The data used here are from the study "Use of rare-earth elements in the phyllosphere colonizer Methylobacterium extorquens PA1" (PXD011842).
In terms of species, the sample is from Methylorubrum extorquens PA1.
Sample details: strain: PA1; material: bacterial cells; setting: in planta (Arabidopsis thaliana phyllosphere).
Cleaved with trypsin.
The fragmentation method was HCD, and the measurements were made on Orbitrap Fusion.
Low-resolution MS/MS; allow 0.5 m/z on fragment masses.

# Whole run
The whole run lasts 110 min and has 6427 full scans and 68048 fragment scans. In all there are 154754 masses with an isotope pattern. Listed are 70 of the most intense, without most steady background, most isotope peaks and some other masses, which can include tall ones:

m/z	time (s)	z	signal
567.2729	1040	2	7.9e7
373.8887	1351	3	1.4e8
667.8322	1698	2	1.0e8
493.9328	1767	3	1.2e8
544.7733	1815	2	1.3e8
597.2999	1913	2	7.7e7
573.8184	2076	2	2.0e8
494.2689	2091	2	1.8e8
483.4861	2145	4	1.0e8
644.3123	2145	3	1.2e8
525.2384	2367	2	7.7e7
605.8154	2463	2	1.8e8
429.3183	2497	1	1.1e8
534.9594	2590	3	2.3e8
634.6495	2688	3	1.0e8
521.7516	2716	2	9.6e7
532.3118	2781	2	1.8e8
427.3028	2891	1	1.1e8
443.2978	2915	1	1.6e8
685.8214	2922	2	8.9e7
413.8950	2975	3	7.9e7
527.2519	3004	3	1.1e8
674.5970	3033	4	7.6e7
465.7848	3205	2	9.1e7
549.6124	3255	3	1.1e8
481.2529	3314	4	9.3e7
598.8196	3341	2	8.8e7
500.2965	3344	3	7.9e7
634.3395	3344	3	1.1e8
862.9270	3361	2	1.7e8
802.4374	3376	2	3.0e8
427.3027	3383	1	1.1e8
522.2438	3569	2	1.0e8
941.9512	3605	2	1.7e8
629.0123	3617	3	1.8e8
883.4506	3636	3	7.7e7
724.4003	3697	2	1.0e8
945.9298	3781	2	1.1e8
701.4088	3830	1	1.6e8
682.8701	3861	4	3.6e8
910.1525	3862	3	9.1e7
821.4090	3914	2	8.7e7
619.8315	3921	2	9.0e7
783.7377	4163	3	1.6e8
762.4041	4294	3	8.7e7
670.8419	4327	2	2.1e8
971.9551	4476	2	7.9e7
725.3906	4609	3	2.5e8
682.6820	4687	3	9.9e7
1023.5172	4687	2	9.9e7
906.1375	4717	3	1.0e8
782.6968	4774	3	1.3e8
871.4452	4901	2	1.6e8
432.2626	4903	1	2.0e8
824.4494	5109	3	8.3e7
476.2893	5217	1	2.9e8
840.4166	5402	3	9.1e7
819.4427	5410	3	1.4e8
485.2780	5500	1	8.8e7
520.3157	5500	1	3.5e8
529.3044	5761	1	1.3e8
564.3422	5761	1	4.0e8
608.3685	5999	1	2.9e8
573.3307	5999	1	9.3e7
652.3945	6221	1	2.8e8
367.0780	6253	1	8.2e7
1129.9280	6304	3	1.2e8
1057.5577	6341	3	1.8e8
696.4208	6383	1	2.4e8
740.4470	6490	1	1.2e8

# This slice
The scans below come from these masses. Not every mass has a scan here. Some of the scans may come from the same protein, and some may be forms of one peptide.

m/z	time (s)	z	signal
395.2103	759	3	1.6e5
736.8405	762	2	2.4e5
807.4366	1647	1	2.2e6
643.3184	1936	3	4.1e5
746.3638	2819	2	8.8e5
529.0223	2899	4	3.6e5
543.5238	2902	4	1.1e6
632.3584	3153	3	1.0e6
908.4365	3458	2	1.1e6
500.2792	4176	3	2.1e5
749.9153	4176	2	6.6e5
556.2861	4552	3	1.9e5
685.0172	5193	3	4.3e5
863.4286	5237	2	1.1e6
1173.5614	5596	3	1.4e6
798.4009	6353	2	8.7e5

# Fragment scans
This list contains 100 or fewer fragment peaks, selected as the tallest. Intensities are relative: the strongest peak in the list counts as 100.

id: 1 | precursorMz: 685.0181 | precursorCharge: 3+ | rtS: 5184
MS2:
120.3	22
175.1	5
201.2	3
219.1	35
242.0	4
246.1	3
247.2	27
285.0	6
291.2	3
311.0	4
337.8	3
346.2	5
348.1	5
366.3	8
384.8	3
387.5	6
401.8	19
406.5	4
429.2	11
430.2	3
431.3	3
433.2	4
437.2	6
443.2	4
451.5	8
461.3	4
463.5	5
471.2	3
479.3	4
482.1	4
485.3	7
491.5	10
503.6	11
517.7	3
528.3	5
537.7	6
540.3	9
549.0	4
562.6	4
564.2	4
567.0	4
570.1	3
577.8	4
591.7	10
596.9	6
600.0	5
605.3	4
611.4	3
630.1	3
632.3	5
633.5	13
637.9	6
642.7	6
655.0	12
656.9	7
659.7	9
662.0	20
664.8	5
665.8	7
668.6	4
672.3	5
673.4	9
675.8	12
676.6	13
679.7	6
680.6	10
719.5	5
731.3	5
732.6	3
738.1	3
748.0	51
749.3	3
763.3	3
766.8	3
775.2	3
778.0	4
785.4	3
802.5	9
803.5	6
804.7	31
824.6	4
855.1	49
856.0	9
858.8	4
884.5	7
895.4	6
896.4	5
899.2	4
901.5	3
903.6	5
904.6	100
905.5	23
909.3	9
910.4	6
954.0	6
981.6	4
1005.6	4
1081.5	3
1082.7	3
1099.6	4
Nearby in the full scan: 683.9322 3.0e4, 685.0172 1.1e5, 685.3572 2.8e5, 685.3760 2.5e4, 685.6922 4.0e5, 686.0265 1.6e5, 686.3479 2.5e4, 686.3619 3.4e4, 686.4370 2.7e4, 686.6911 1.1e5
Putative IDs:
  GHPDPGAVAVATAFEALASGSK (95%)
Source protein: Dihydroxyacetone kinase (Glycerone kinase) (dhaK, A0A2N9AWM6, Methylorubrum extorquens)
Ion assignments: Imm-F (120.3), y14^2 (662.0), b9^2 (401.8), y7 (633.5), y9 (909.3), b9 (802.5), b10^2 (451.5), y9+i (910.4), b7 (632.3), y11 (1081.5), y3 (291.2)

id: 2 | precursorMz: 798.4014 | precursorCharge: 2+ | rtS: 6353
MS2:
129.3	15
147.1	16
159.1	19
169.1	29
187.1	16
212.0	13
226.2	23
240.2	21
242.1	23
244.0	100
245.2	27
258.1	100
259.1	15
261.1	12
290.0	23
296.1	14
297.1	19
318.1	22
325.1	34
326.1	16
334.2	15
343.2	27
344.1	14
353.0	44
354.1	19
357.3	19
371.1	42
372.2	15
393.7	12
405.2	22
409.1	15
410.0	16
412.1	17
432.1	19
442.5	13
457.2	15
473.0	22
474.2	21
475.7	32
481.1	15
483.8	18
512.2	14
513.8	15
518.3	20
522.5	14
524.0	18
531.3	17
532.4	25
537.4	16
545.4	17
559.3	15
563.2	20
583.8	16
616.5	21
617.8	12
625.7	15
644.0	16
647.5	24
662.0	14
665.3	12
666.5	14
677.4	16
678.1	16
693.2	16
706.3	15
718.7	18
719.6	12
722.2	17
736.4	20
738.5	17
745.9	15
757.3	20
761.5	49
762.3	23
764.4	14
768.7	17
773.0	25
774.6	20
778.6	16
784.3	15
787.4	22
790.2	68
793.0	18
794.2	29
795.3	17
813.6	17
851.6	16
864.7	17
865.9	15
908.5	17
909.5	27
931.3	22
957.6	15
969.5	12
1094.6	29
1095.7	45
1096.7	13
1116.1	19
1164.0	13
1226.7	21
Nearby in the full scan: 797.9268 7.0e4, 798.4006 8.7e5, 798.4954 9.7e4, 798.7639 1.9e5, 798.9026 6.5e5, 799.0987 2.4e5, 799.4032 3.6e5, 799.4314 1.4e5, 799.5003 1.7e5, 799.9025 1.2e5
Putative IDs:
  EGALMWFDAFAIPK (99%)
Source protein: Putrescine-binding periplasmic protein (KEC54_22605, A0AAX3WF48, Methylorubrum extorquens)
Ion assignments: y2 (244.0), b3 (258.1), precursor-NH3^2 (790.2), y7 (761.5), b4 (371.1), b2-H2O (169.1), y9 (1094.6), a4 (343.2), y2-H2O (226.2), b3-H2O (240.2), Imm-W (159.1), y3 (357.3), y8 (908.5), y1 (147.1), b2 (187.1), b4+i (372.2)

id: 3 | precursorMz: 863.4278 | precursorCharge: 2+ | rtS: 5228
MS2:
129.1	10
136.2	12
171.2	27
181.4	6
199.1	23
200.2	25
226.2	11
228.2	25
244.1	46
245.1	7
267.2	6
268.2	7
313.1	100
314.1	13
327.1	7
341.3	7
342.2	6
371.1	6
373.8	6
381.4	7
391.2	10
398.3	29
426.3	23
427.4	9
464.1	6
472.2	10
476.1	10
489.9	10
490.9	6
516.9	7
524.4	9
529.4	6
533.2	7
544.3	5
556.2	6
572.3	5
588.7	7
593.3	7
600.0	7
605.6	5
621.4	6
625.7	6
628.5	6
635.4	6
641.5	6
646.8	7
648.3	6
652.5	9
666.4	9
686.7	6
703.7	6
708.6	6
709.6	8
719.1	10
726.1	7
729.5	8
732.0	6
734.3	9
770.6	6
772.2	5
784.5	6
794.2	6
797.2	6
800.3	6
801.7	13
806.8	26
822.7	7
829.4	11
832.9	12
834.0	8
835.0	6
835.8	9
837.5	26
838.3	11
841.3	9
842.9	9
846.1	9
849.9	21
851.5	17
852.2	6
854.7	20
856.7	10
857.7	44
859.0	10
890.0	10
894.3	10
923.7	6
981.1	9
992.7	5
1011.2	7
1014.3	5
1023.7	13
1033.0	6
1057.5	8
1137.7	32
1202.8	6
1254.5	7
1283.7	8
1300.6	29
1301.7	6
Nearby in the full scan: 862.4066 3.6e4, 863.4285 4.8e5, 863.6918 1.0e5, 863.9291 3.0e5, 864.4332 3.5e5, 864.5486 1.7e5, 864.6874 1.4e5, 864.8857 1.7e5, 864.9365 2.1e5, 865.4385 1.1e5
Putative IDs:
  VVNIYNWSDYIDPK (99%)
Source protein: Putrescine-binding periplasmic protein (KEC54_22605, A0AAX3WF48, Methylorubrum extorquens)
Ion assignments: b3 (313.1), y2 (244.1), y9 (1137.7), a4 (398.3), y10 (1300.6), a2 (171.2), y7 (837.5), b4 (426.3), b2 (199.1), precursor-H2O^2 (854.7), y8 (1023.7), Imm-Y (136.2), y2-H2O (226.2), y4 (472.2), y1-H2O (129.1), b4+i (427.4), b10 (1254.5), y3-H2O (341.3), y10+i (1301.7), y5 (635.4), b5-NH3 (572.3)

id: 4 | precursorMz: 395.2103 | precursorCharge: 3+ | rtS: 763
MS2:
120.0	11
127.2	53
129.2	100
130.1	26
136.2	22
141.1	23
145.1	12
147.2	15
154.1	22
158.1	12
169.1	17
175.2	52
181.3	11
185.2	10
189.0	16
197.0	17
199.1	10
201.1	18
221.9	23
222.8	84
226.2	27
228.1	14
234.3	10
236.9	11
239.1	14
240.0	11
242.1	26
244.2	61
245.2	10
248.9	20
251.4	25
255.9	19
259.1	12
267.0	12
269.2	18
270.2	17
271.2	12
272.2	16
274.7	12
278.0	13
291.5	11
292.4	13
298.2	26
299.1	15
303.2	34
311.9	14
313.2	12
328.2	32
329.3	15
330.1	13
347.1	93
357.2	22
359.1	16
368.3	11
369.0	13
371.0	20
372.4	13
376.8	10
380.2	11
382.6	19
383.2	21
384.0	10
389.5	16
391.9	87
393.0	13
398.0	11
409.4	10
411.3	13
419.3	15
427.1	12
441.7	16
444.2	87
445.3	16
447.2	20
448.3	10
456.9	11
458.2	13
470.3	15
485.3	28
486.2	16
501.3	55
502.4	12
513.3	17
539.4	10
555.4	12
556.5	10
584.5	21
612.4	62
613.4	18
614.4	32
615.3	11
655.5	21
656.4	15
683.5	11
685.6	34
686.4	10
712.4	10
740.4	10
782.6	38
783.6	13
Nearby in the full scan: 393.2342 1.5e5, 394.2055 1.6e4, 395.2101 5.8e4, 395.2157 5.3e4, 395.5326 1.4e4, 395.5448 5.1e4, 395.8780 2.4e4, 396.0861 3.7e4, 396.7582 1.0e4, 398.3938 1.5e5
Putative IDs:
  VREIGGAGPGDR (99%)
Source protein: Dihydroxyacetone kinase (Glycerone kinase) (dhaK, A0A2N9AWM6, Methylorubrum extorquens)
Ion assignments: y3 (347.1), y4 (444.2), y4^2 (222.8), b6 (612.4), y5 (501.3), y1 (175.2), a3 (357.2), b6+i (613.4), y4+i (445.3), y2-H2O (272.2), b9^2 (419.3), y1-NH3 (158.1), b5 (555.4), y5+i (502.4), b7 (683.5), b8 (740.4)

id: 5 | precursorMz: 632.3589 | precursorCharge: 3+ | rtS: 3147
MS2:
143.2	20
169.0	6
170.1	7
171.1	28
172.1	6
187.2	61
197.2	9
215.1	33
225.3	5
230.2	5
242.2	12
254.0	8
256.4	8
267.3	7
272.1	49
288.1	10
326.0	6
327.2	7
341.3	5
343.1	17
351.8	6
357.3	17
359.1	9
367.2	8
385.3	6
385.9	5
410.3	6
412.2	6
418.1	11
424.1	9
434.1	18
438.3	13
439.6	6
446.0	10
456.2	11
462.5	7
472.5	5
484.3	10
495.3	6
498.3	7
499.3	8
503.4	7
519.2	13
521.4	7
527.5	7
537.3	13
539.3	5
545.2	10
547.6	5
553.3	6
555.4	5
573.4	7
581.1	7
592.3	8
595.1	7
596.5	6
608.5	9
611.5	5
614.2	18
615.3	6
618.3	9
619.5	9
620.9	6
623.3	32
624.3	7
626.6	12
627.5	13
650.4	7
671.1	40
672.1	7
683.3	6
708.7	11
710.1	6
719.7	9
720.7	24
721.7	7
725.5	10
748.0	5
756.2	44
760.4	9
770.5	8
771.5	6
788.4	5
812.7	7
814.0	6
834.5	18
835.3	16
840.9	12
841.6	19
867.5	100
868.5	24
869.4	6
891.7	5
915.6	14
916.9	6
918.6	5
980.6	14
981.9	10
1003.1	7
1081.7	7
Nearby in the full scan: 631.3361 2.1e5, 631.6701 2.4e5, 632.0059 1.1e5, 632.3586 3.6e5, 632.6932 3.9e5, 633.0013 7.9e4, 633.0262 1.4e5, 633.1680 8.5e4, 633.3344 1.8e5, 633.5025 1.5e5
Putative IDs:
  TLGIAVSTATIPGSKPEPR (99%)
Source protein: Dihydroxyacetone kinase (Glycerone kinase) (dhaK, A0A2N9AWM6, Methylorubrum extorquens)
Ion assignments: y8 (867.5), a2 (187.2), y2 or b3 (272.1), y15^2 (756.2), y13^2 (671.1), b2 (215.1), y14^2 (720.7), y8+i (868.5), y6^2 or a4 (357.3), b10 (915.6), y9 (980.6), y12^2 (627.5), b5-H2O (438.3), b6-H2O (537.3), y17^2 (840.9), b5 (456.2), b2-H2O (197.2), b4-H2O (367.2), y7 (770.5), y10 (1081.7), y4 (498.3), b4 (385.3), b6 (555.4)

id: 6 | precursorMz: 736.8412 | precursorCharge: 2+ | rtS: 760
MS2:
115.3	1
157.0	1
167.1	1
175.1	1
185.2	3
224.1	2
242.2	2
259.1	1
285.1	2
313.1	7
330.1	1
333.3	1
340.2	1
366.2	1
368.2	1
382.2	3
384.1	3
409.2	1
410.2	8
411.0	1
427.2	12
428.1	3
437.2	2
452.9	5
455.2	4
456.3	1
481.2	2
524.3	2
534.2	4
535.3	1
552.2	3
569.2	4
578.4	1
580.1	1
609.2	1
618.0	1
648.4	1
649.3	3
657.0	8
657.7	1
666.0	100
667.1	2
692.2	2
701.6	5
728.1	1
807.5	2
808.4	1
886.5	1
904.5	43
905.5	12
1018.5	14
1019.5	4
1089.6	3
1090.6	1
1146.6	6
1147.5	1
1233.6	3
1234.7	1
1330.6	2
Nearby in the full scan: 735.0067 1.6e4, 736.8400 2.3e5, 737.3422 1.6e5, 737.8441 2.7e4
Putative IDs:
  AAPSGANPASDNSGTR (99%)
Source protein: Uncharacterized protein (KEC54_15680, A0AAX3W957, Methylorubrum extorquens)
Ion assignments: y14^2 (666.0), y9 (904.5), y10 (1018.5), a6 (427.2), y9+i (905.5), y14-H2O^2 (657.0), y12 (1146.6), y9^2 (452.9), y15^2 (701.6), y10+i (1019.5), y5 (534.2), b7 (569.2), b6 (455.2), y11 (1089.6), y13 (1233.6), b7-NH3 (552.2), b5 (384.1), y1 (175.1), y13+i (1234.7), y12+i (1147.5), y11+i (1090.6), y5+i (535.3), b6+i (456.3)

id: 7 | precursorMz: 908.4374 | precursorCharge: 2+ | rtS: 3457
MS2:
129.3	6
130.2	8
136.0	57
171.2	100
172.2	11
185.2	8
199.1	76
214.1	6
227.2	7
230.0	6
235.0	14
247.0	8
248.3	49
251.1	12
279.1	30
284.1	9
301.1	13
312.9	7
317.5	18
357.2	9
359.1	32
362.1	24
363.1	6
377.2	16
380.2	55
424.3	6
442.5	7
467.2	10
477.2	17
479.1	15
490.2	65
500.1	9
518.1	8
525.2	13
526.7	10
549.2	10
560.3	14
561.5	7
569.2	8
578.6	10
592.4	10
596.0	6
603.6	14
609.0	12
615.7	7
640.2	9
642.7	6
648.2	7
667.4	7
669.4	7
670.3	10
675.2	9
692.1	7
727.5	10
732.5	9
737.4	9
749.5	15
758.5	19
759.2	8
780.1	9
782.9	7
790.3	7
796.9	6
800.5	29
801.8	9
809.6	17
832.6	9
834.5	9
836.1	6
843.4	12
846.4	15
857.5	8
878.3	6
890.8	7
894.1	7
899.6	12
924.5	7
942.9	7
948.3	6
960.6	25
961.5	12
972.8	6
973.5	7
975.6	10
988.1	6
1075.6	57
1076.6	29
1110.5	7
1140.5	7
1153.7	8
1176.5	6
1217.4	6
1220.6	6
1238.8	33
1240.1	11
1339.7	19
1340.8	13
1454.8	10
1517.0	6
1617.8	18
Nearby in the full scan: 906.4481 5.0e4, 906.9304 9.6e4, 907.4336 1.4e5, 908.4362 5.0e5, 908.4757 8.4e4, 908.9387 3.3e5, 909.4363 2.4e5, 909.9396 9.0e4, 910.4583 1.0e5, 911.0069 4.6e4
Putative IDs:
  VVYDTYDNNEILETK (99%)
Source protein: Putrescine-binding periplasmic protein (KEC54_22605, A0AAX3WF48, Methylorubrum extorquens)
Ion assignments: a2 (171.2), b2 (199.1), y4 (490.2), y9 (1075.6), Imm-Y (136.0), y2 (248.3), y10 (1238.8), y9+i (1076.6), y13-H2O^2 (800.5), y8 (960.6), b3 (362.1), y11 (1339.7), y13 (1617.8), y13^2 (809.6), b4 (477.2), y3 (377.2), y7 (846.4), y5 (603.6), b5-H2O (560.3), y11+i (1340.8), y8+i (961.5), precursor-H2O^2 (899.6), y12 (1454.8), y11^2 (670.3), y6 (732.5), y1-NH3 (130.2), b3+i (363.1), y1-H2O (129.3), y10-H2O (1220.6)

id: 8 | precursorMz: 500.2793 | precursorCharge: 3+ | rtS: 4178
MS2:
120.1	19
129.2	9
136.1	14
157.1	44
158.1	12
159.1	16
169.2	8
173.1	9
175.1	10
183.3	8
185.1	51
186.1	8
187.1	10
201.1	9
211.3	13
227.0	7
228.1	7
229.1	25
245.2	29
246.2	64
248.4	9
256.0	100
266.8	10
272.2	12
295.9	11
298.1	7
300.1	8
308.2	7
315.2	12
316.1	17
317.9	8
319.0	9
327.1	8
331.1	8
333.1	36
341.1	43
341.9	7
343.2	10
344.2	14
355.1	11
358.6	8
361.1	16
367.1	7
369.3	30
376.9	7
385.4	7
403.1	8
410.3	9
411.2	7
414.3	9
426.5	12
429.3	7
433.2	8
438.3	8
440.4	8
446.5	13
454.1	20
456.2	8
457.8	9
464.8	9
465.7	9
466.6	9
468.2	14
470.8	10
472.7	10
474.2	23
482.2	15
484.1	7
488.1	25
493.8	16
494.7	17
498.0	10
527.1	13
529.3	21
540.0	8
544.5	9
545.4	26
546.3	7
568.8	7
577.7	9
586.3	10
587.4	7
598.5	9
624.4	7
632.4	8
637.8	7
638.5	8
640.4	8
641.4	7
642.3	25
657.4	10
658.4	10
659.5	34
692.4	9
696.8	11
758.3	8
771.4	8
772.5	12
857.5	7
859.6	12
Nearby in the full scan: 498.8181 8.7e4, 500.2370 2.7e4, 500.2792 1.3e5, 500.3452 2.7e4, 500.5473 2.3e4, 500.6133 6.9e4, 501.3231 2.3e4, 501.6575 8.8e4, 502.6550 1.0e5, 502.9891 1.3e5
Putative IDs:
  ALIAAEASLNALDAR (99%)
Source protein: Dihydroxyacetone kinase (Glycerone kinase) (dhaK, A0A2N9AWM6, Methylorubrum extorquens)
Ion assignments: y2 (246.2), b2 (185.1), a2 or y1-H2O (157.1), y6 (659.5), b4 (369.3), y5 (545.4), y4 (474.2), y3 (361.1), y8 (859.6), y7 (772.5), y1 (175.1), y9^2 (465.7), b7 (640.4), y5+i (546.3), y2-H2O (228.1), b3 (298.1)

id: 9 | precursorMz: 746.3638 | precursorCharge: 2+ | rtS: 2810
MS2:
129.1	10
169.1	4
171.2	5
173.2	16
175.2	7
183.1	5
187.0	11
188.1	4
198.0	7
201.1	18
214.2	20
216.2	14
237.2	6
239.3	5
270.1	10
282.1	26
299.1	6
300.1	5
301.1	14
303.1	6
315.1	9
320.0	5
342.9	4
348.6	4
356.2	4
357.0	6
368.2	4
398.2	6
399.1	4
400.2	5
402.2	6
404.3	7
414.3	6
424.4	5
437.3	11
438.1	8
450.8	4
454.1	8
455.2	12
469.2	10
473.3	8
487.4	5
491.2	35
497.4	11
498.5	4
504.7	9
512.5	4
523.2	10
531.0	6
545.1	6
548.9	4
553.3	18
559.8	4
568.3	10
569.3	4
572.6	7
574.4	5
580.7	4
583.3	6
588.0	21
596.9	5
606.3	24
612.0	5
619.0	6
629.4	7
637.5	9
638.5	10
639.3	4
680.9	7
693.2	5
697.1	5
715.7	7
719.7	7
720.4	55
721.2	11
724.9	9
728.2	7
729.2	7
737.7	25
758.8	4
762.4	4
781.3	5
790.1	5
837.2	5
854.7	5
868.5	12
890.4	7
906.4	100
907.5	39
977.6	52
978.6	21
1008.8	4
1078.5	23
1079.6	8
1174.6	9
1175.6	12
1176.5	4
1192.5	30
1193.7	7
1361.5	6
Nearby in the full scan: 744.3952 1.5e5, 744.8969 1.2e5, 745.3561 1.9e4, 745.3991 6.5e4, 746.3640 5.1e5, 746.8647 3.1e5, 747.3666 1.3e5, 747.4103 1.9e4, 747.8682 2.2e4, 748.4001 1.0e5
Putative IDs:
  LSVNTAWNDSTQR (99%)
Source protein: Putrescine-binding periplasmic protein (KEC54_22605, A0AAX3WF48, Methylorubrum extorquens)
Ion assignments: y7 (906.4), y6 (720.4), y8 (977.6), y7+i (907.5), y4 (491.2), y10 (1192.5), b3-H2O (282.1), y5 (606.3), y9 (1078.5), y10-H2O^2 (588.0), y8+i (978.6), b2 (201.1), a2 (173.2), y10-NH3 (1175.6), b8-H2O (868.5), b5-H2O (497.4), y6+i (721.2), b6-H2O (568.3), y10-H2O (1174.6), y11-H2O^2 (637.5), y4-H2O (473.3), y9+i (1079.6), y10+i (1193.7), y1 (175.2), y3 (404.3), y2 (303.1), b4 (414.3), a5 (487.4), b2-H2O (183.1), y10^2 (596.9), b5-H2O+i (498.5), y10-NH3+i (1176.5)

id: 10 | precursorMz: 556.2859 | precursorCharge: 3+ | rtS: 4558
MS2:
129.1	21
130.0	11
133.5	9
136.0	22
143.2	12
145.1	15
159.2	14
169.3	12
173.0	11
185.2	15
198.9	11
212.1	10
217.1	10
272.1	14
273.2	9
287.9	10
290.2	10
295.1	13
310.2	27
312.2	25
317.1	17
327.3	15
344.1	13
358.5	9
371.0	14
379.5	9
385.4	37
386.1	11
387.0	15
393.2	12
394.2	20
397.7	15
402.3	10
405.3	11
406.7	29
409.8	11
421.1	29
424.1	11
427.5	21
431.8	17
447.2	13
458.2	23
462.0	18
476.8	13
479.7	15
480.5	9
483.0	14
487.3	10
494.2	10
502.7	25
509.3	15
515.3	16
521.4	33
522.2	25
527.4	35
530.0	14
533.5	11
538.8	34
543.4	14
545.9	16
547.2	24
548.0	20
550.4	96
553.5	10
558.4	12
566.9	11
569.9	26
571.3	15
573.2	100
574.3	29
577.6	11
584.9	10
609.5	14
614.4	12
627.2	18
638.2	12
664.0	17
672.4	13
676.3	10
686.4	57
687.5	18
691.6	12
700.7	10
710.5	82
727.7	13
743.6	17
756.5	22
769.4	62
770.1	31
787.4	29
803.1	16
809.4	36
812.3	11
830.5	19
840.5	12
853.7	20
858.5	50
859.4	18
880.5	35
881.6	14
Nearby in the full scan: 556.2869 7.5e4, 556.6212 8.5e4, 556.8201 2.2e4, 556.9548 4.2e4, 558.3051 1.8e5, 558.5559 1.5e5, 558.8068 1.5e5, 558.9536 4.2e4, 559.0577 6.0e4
Putative IDs:
  RWDDITAVTDALYK (99%)
Source protein: Putrescine-binding periplasmic protein (KEC54_22605, A0AAX3WF48, Methylorubrum extorquens)
Ion assignments: b4 (573.2), precursor-H2O^3 (550.4), y6 (710.5), b6-H2O (769.4), b5 (686.4), b7 (858.5), y7 (809.4), y8 (880.5), b4+i (574.3), b6 (787.4), y2 (310.2), b3 (458.2), Imm-Y (136.0), a1 or y1-H2O (129.1), b7+i (859.4), b5+i (687.5), y8+i (881.6), Imm-W (159.2), b9^2 (530.0), y7^2 or y3-H2O (405.3), y4 (494.2)

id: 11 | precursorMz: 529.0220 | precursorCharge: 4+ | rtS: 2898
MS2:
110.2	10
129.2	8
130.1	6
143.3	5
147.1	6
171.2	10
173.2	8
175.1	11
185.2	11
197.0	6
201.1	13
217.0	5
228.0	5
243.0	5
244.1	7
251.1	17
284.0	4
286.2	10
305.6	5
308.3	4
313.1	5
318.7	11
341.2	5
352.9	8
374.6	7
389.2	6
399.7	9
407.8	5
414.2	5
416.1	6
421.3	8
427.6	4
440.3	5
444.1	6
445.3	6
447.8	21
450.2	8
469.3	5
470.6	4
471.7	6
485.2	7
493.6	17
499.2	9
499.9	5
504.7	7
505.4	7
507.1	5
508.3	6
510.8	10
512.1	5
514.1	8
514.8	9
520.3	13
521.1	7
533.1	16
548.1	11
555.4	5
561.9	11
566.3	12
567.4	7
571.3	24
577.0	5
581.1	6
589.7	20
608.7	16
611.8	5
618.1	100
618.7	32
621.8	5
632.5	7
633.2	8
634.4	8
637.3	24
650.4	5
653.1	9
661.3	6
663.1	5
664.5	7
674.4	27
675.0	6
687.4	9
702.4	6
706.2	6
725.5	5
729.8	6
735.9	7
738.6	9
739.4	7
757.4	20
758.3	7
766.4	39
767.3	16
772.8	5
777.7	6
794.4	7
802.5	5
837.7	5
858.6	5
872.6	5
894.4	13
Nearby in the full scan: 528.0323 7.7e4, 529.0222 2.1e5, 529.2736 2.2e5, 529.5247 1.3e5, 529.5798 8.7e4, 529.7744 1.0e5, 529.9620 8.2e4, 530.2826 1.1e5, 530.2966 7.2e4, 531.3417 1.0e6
Putative IDs:
  LHEGEAELGLGIHGEPGIER (99%)
Source protein: Dihydroxyacetone kinase (Glycerone kinase) (dhaK, A0A2N9AWM6, Methylorubrum extorquens)
Ion assignments: y12^2 (618.1), b7 (766.4), y13^2 (674.4), b6 (637.3), y5 (571.3), y8^2 (447.8), y7 (757.4), y11^2 (589.7), b2 (251.1), b7+i (767.3), y10^2 (533.1), y8 (894.4), b5 (566.3), y1 (175.1), Imm-H (110.2), y2-H2O or y5^2 (286.2), y13^3 (450.2), y7+i (758.3)

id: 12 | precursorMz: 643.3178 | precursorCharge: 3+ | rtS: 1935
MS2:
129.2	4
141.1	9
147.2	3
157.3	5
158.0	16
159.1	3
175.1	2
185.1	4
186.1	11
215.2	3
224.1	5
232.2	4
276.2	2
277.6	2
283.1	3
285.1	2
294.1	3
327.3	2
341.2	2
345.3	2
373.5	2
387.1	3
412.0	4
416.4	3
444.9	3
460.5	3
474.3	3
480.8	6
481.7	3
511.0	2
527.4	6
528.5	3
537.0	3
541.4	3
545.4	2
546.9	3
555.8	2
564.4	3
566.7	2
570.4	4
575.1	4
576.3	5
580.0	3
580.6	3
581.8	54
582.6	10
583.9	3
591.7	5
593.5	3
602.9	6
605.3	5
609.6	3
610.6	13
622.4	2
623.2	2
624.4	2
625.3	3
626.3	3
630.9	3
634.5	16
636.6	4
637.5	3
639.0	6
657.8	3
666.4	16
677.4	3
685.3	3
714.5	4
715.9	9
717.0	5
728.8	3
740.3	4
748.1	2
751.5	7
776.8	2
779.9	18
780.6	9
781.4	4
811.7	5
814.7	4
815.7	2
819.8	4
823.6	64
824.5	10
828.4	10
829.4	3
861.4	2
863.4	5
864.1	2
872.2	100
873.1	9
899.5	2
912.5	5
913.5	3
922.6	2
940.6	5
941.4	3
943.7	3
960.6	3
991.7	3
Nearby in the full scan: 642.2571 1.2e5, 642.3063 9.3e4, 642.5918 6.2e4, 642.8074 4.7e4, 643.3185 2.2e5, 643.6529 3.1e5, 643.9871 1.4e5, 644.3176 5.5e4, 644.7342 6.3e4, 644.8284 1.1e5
Putative IDs:
  NAPSGAVNQEGQEIAMRR (99%)
Source protein: Uncharacterized protein (KEC54_15680, A0AAX3W957, Methylorubrum extorquens)
Ion assignments: y16^2 (872.2), y15^2 (823.6), y16^3 (581.8), y14^2 (779.9), y11^2 (666.4), a2 or y1-NH3 (158.0), b2 (186.1), y12^2 (715.9), b3 (283.1), y8 (960.6), y1 (175.1)

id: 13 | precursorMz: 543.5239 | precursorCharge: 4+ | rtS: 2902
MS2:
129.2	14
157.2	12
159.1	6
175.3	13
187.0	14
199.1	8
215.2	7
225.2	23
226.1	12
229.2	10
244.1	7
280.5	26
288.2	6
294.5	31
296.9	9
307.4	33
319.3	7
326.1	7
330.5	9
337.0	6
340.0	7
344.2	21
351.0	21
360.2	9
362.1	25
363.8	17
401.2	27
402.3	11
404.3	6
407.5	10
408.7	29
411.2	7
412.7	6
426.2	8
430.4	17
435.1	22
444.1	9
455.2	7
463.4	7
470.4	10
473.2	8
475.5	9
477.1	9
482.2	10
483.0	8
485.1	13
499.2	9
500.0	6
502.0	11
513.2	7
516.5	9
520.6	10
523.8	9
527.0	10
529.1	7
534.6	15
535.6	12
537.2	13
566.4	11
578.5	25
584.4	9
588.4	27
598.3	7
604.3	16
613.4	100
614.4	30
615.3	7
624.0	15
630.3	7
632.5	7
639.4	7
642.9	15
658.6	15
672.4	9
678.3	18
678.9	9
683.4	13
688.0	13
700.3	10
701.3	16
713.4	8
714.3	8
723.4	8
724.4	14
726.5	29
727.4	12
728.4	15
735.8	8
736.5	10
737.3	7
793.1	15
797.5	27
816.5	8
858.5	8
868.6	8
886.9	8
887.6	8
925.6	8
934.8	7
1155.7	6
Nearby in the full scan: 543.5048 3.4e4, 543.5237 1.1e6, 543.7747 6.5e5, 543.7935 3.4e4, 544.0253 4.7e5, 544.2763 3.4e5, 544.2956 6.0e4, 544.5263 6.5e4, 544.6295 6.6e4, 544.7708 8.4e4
Putative IDs:
  SHHPELDAEDDKALPDLIR (99%)
Source protein: Uncharacterized protein (KEC54_15680, A0AAX3W957, Methylorubrum extorquens)
Ion assignments: y5 (613.4), y5^2 (307.4), b5^2 (294.5), y5+i (614.4), y6 (726.5), b7^2 (408.7), y7 (797.5), y3 (401.2), b3 (362.1), y10^2 (578.5), b2 (225.2), b3-H2O (344.2), y12^2 (678.3), y6^2 (363.8), b6 (701.3), y11^2 (642.9), b11^2 (624.0), b12^2 (688.0), y1 (175.3), y6+i (727.4), b10^2 (566.4), b13^2 (723.4), b13-H2O^2 (714.3), y13^2 (735.8), y8 (925.6), y8^2 (463.4), y10 (1155.7), y2 (288.2)

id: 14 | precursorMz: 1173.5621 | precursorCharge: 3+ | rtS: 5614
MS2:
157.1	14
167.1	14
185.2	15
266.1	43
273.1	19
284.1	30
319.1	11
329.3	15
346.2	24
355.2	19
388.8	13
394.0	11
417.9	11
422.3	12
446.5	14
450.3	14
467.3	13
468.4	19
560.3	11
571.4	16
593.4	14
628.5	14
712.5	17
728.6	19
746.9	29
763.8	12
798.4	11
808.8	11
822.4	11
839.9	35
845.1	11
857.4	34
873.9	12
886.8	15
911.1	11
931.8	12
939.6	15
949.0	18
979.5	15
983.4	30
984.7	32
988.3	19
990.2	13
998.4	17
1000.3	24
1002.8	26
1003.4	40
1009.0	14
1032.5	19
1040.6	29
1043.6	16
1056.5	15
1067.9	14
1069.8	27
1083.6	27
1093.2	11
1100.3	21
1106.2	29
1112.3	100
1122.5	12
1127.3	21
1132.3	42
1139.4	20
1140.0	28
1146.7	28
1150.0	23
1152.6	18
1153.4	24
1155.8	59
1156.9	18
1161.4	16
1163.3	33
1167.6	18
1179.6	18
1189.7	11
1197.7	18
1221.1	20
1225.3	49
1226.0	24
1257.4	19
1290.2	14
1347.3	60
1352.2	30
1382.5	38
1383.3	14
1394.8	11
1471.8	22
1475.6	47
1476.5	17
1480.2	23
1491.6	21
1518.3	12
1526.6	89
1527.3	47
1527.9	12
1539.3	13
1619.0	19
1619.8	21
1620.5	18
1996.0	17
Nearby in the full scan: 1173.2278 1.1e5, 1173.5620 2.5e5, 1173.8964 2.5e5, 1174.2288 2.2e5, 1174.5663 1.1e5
Putative IDs: unidentified

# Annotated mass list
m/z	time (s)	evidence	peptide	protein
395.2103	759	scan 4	VREIGGAGPGDR	dhaK
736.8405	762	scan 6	AAPSGANPASDNSGTR	Uncharacterized protein (A0AAX3W957)
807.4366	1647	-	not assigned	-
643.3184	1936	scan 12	NAPSGAVNQEGQEIAMRR	Uncharacterized protein (A0AAX3W957)
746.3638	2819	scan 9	LSVNTAWNDSTQR	Putrescine-binding periplasmic protein (A0AAX3WF48)
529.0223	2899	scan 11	LHEGEAELGLGIHGEPGIER	dhaK
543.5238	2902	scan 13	SHHPELDAEDDKALPDLIR	Uncharacterized protein (A0AAX3W957)
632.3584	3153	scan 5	TLGIAVSTATIPGSKPEPR	dhaK
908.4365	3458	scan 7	VVYDTYDNNEILETK	Putrescine-binding periplasmic protein (A0AAX3WF48)
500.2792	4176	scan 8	ALIAAEASLNALDAR	dhaK
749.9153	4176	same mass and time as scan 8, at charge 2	ALIAAEASLNALDAR	dhaK
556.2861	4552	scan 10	RWDDITAVTDALYK	Putrescine-binding periplasmic protein (A0AAX3WF48)
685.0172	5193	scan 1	GHPDPGAVAVATAFEALASGSK	dhaK
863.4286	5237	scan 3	VVNIYNWSDYIDPK	Putrescine-binding periplasmic protein (A0AAX3WF48)
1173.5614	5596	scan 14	not assigned	-
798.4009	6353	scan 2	EGALMWFDAFAIPK	Putrescine-binding periplasmic protein (A0AAX3WF48)

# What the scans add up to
- Scans 1, 4, 5, 8 and 11: 5 peptides of Dihydroxyacetone kinase (Glycerone kinase) (dhaK, A0A2N9AWM6, Methylorubrum extorquens). These scans cover residues 186-224, 366-380, 460-471 and 524-545 of its 545 residues.
- Scans 2, 3, 7, 9 and 10: 5 peptides of Putrescine-binding periplasmic protein (KEC54_22605, A0AAX3WF48, Methylorubrum extorquens). These scans cover residues 28-41, 54-68, 199-212, 267-280 and 341-353 of its 366 residues.
- Scans 6, 12 and 13: 3 peptides of Uncharacterized protein (KEC54_15680, A0AAX3W957, Methylorubrum extorquens). These scans cover residues 23-41, 65-80 and 148-165 of its 170 residues.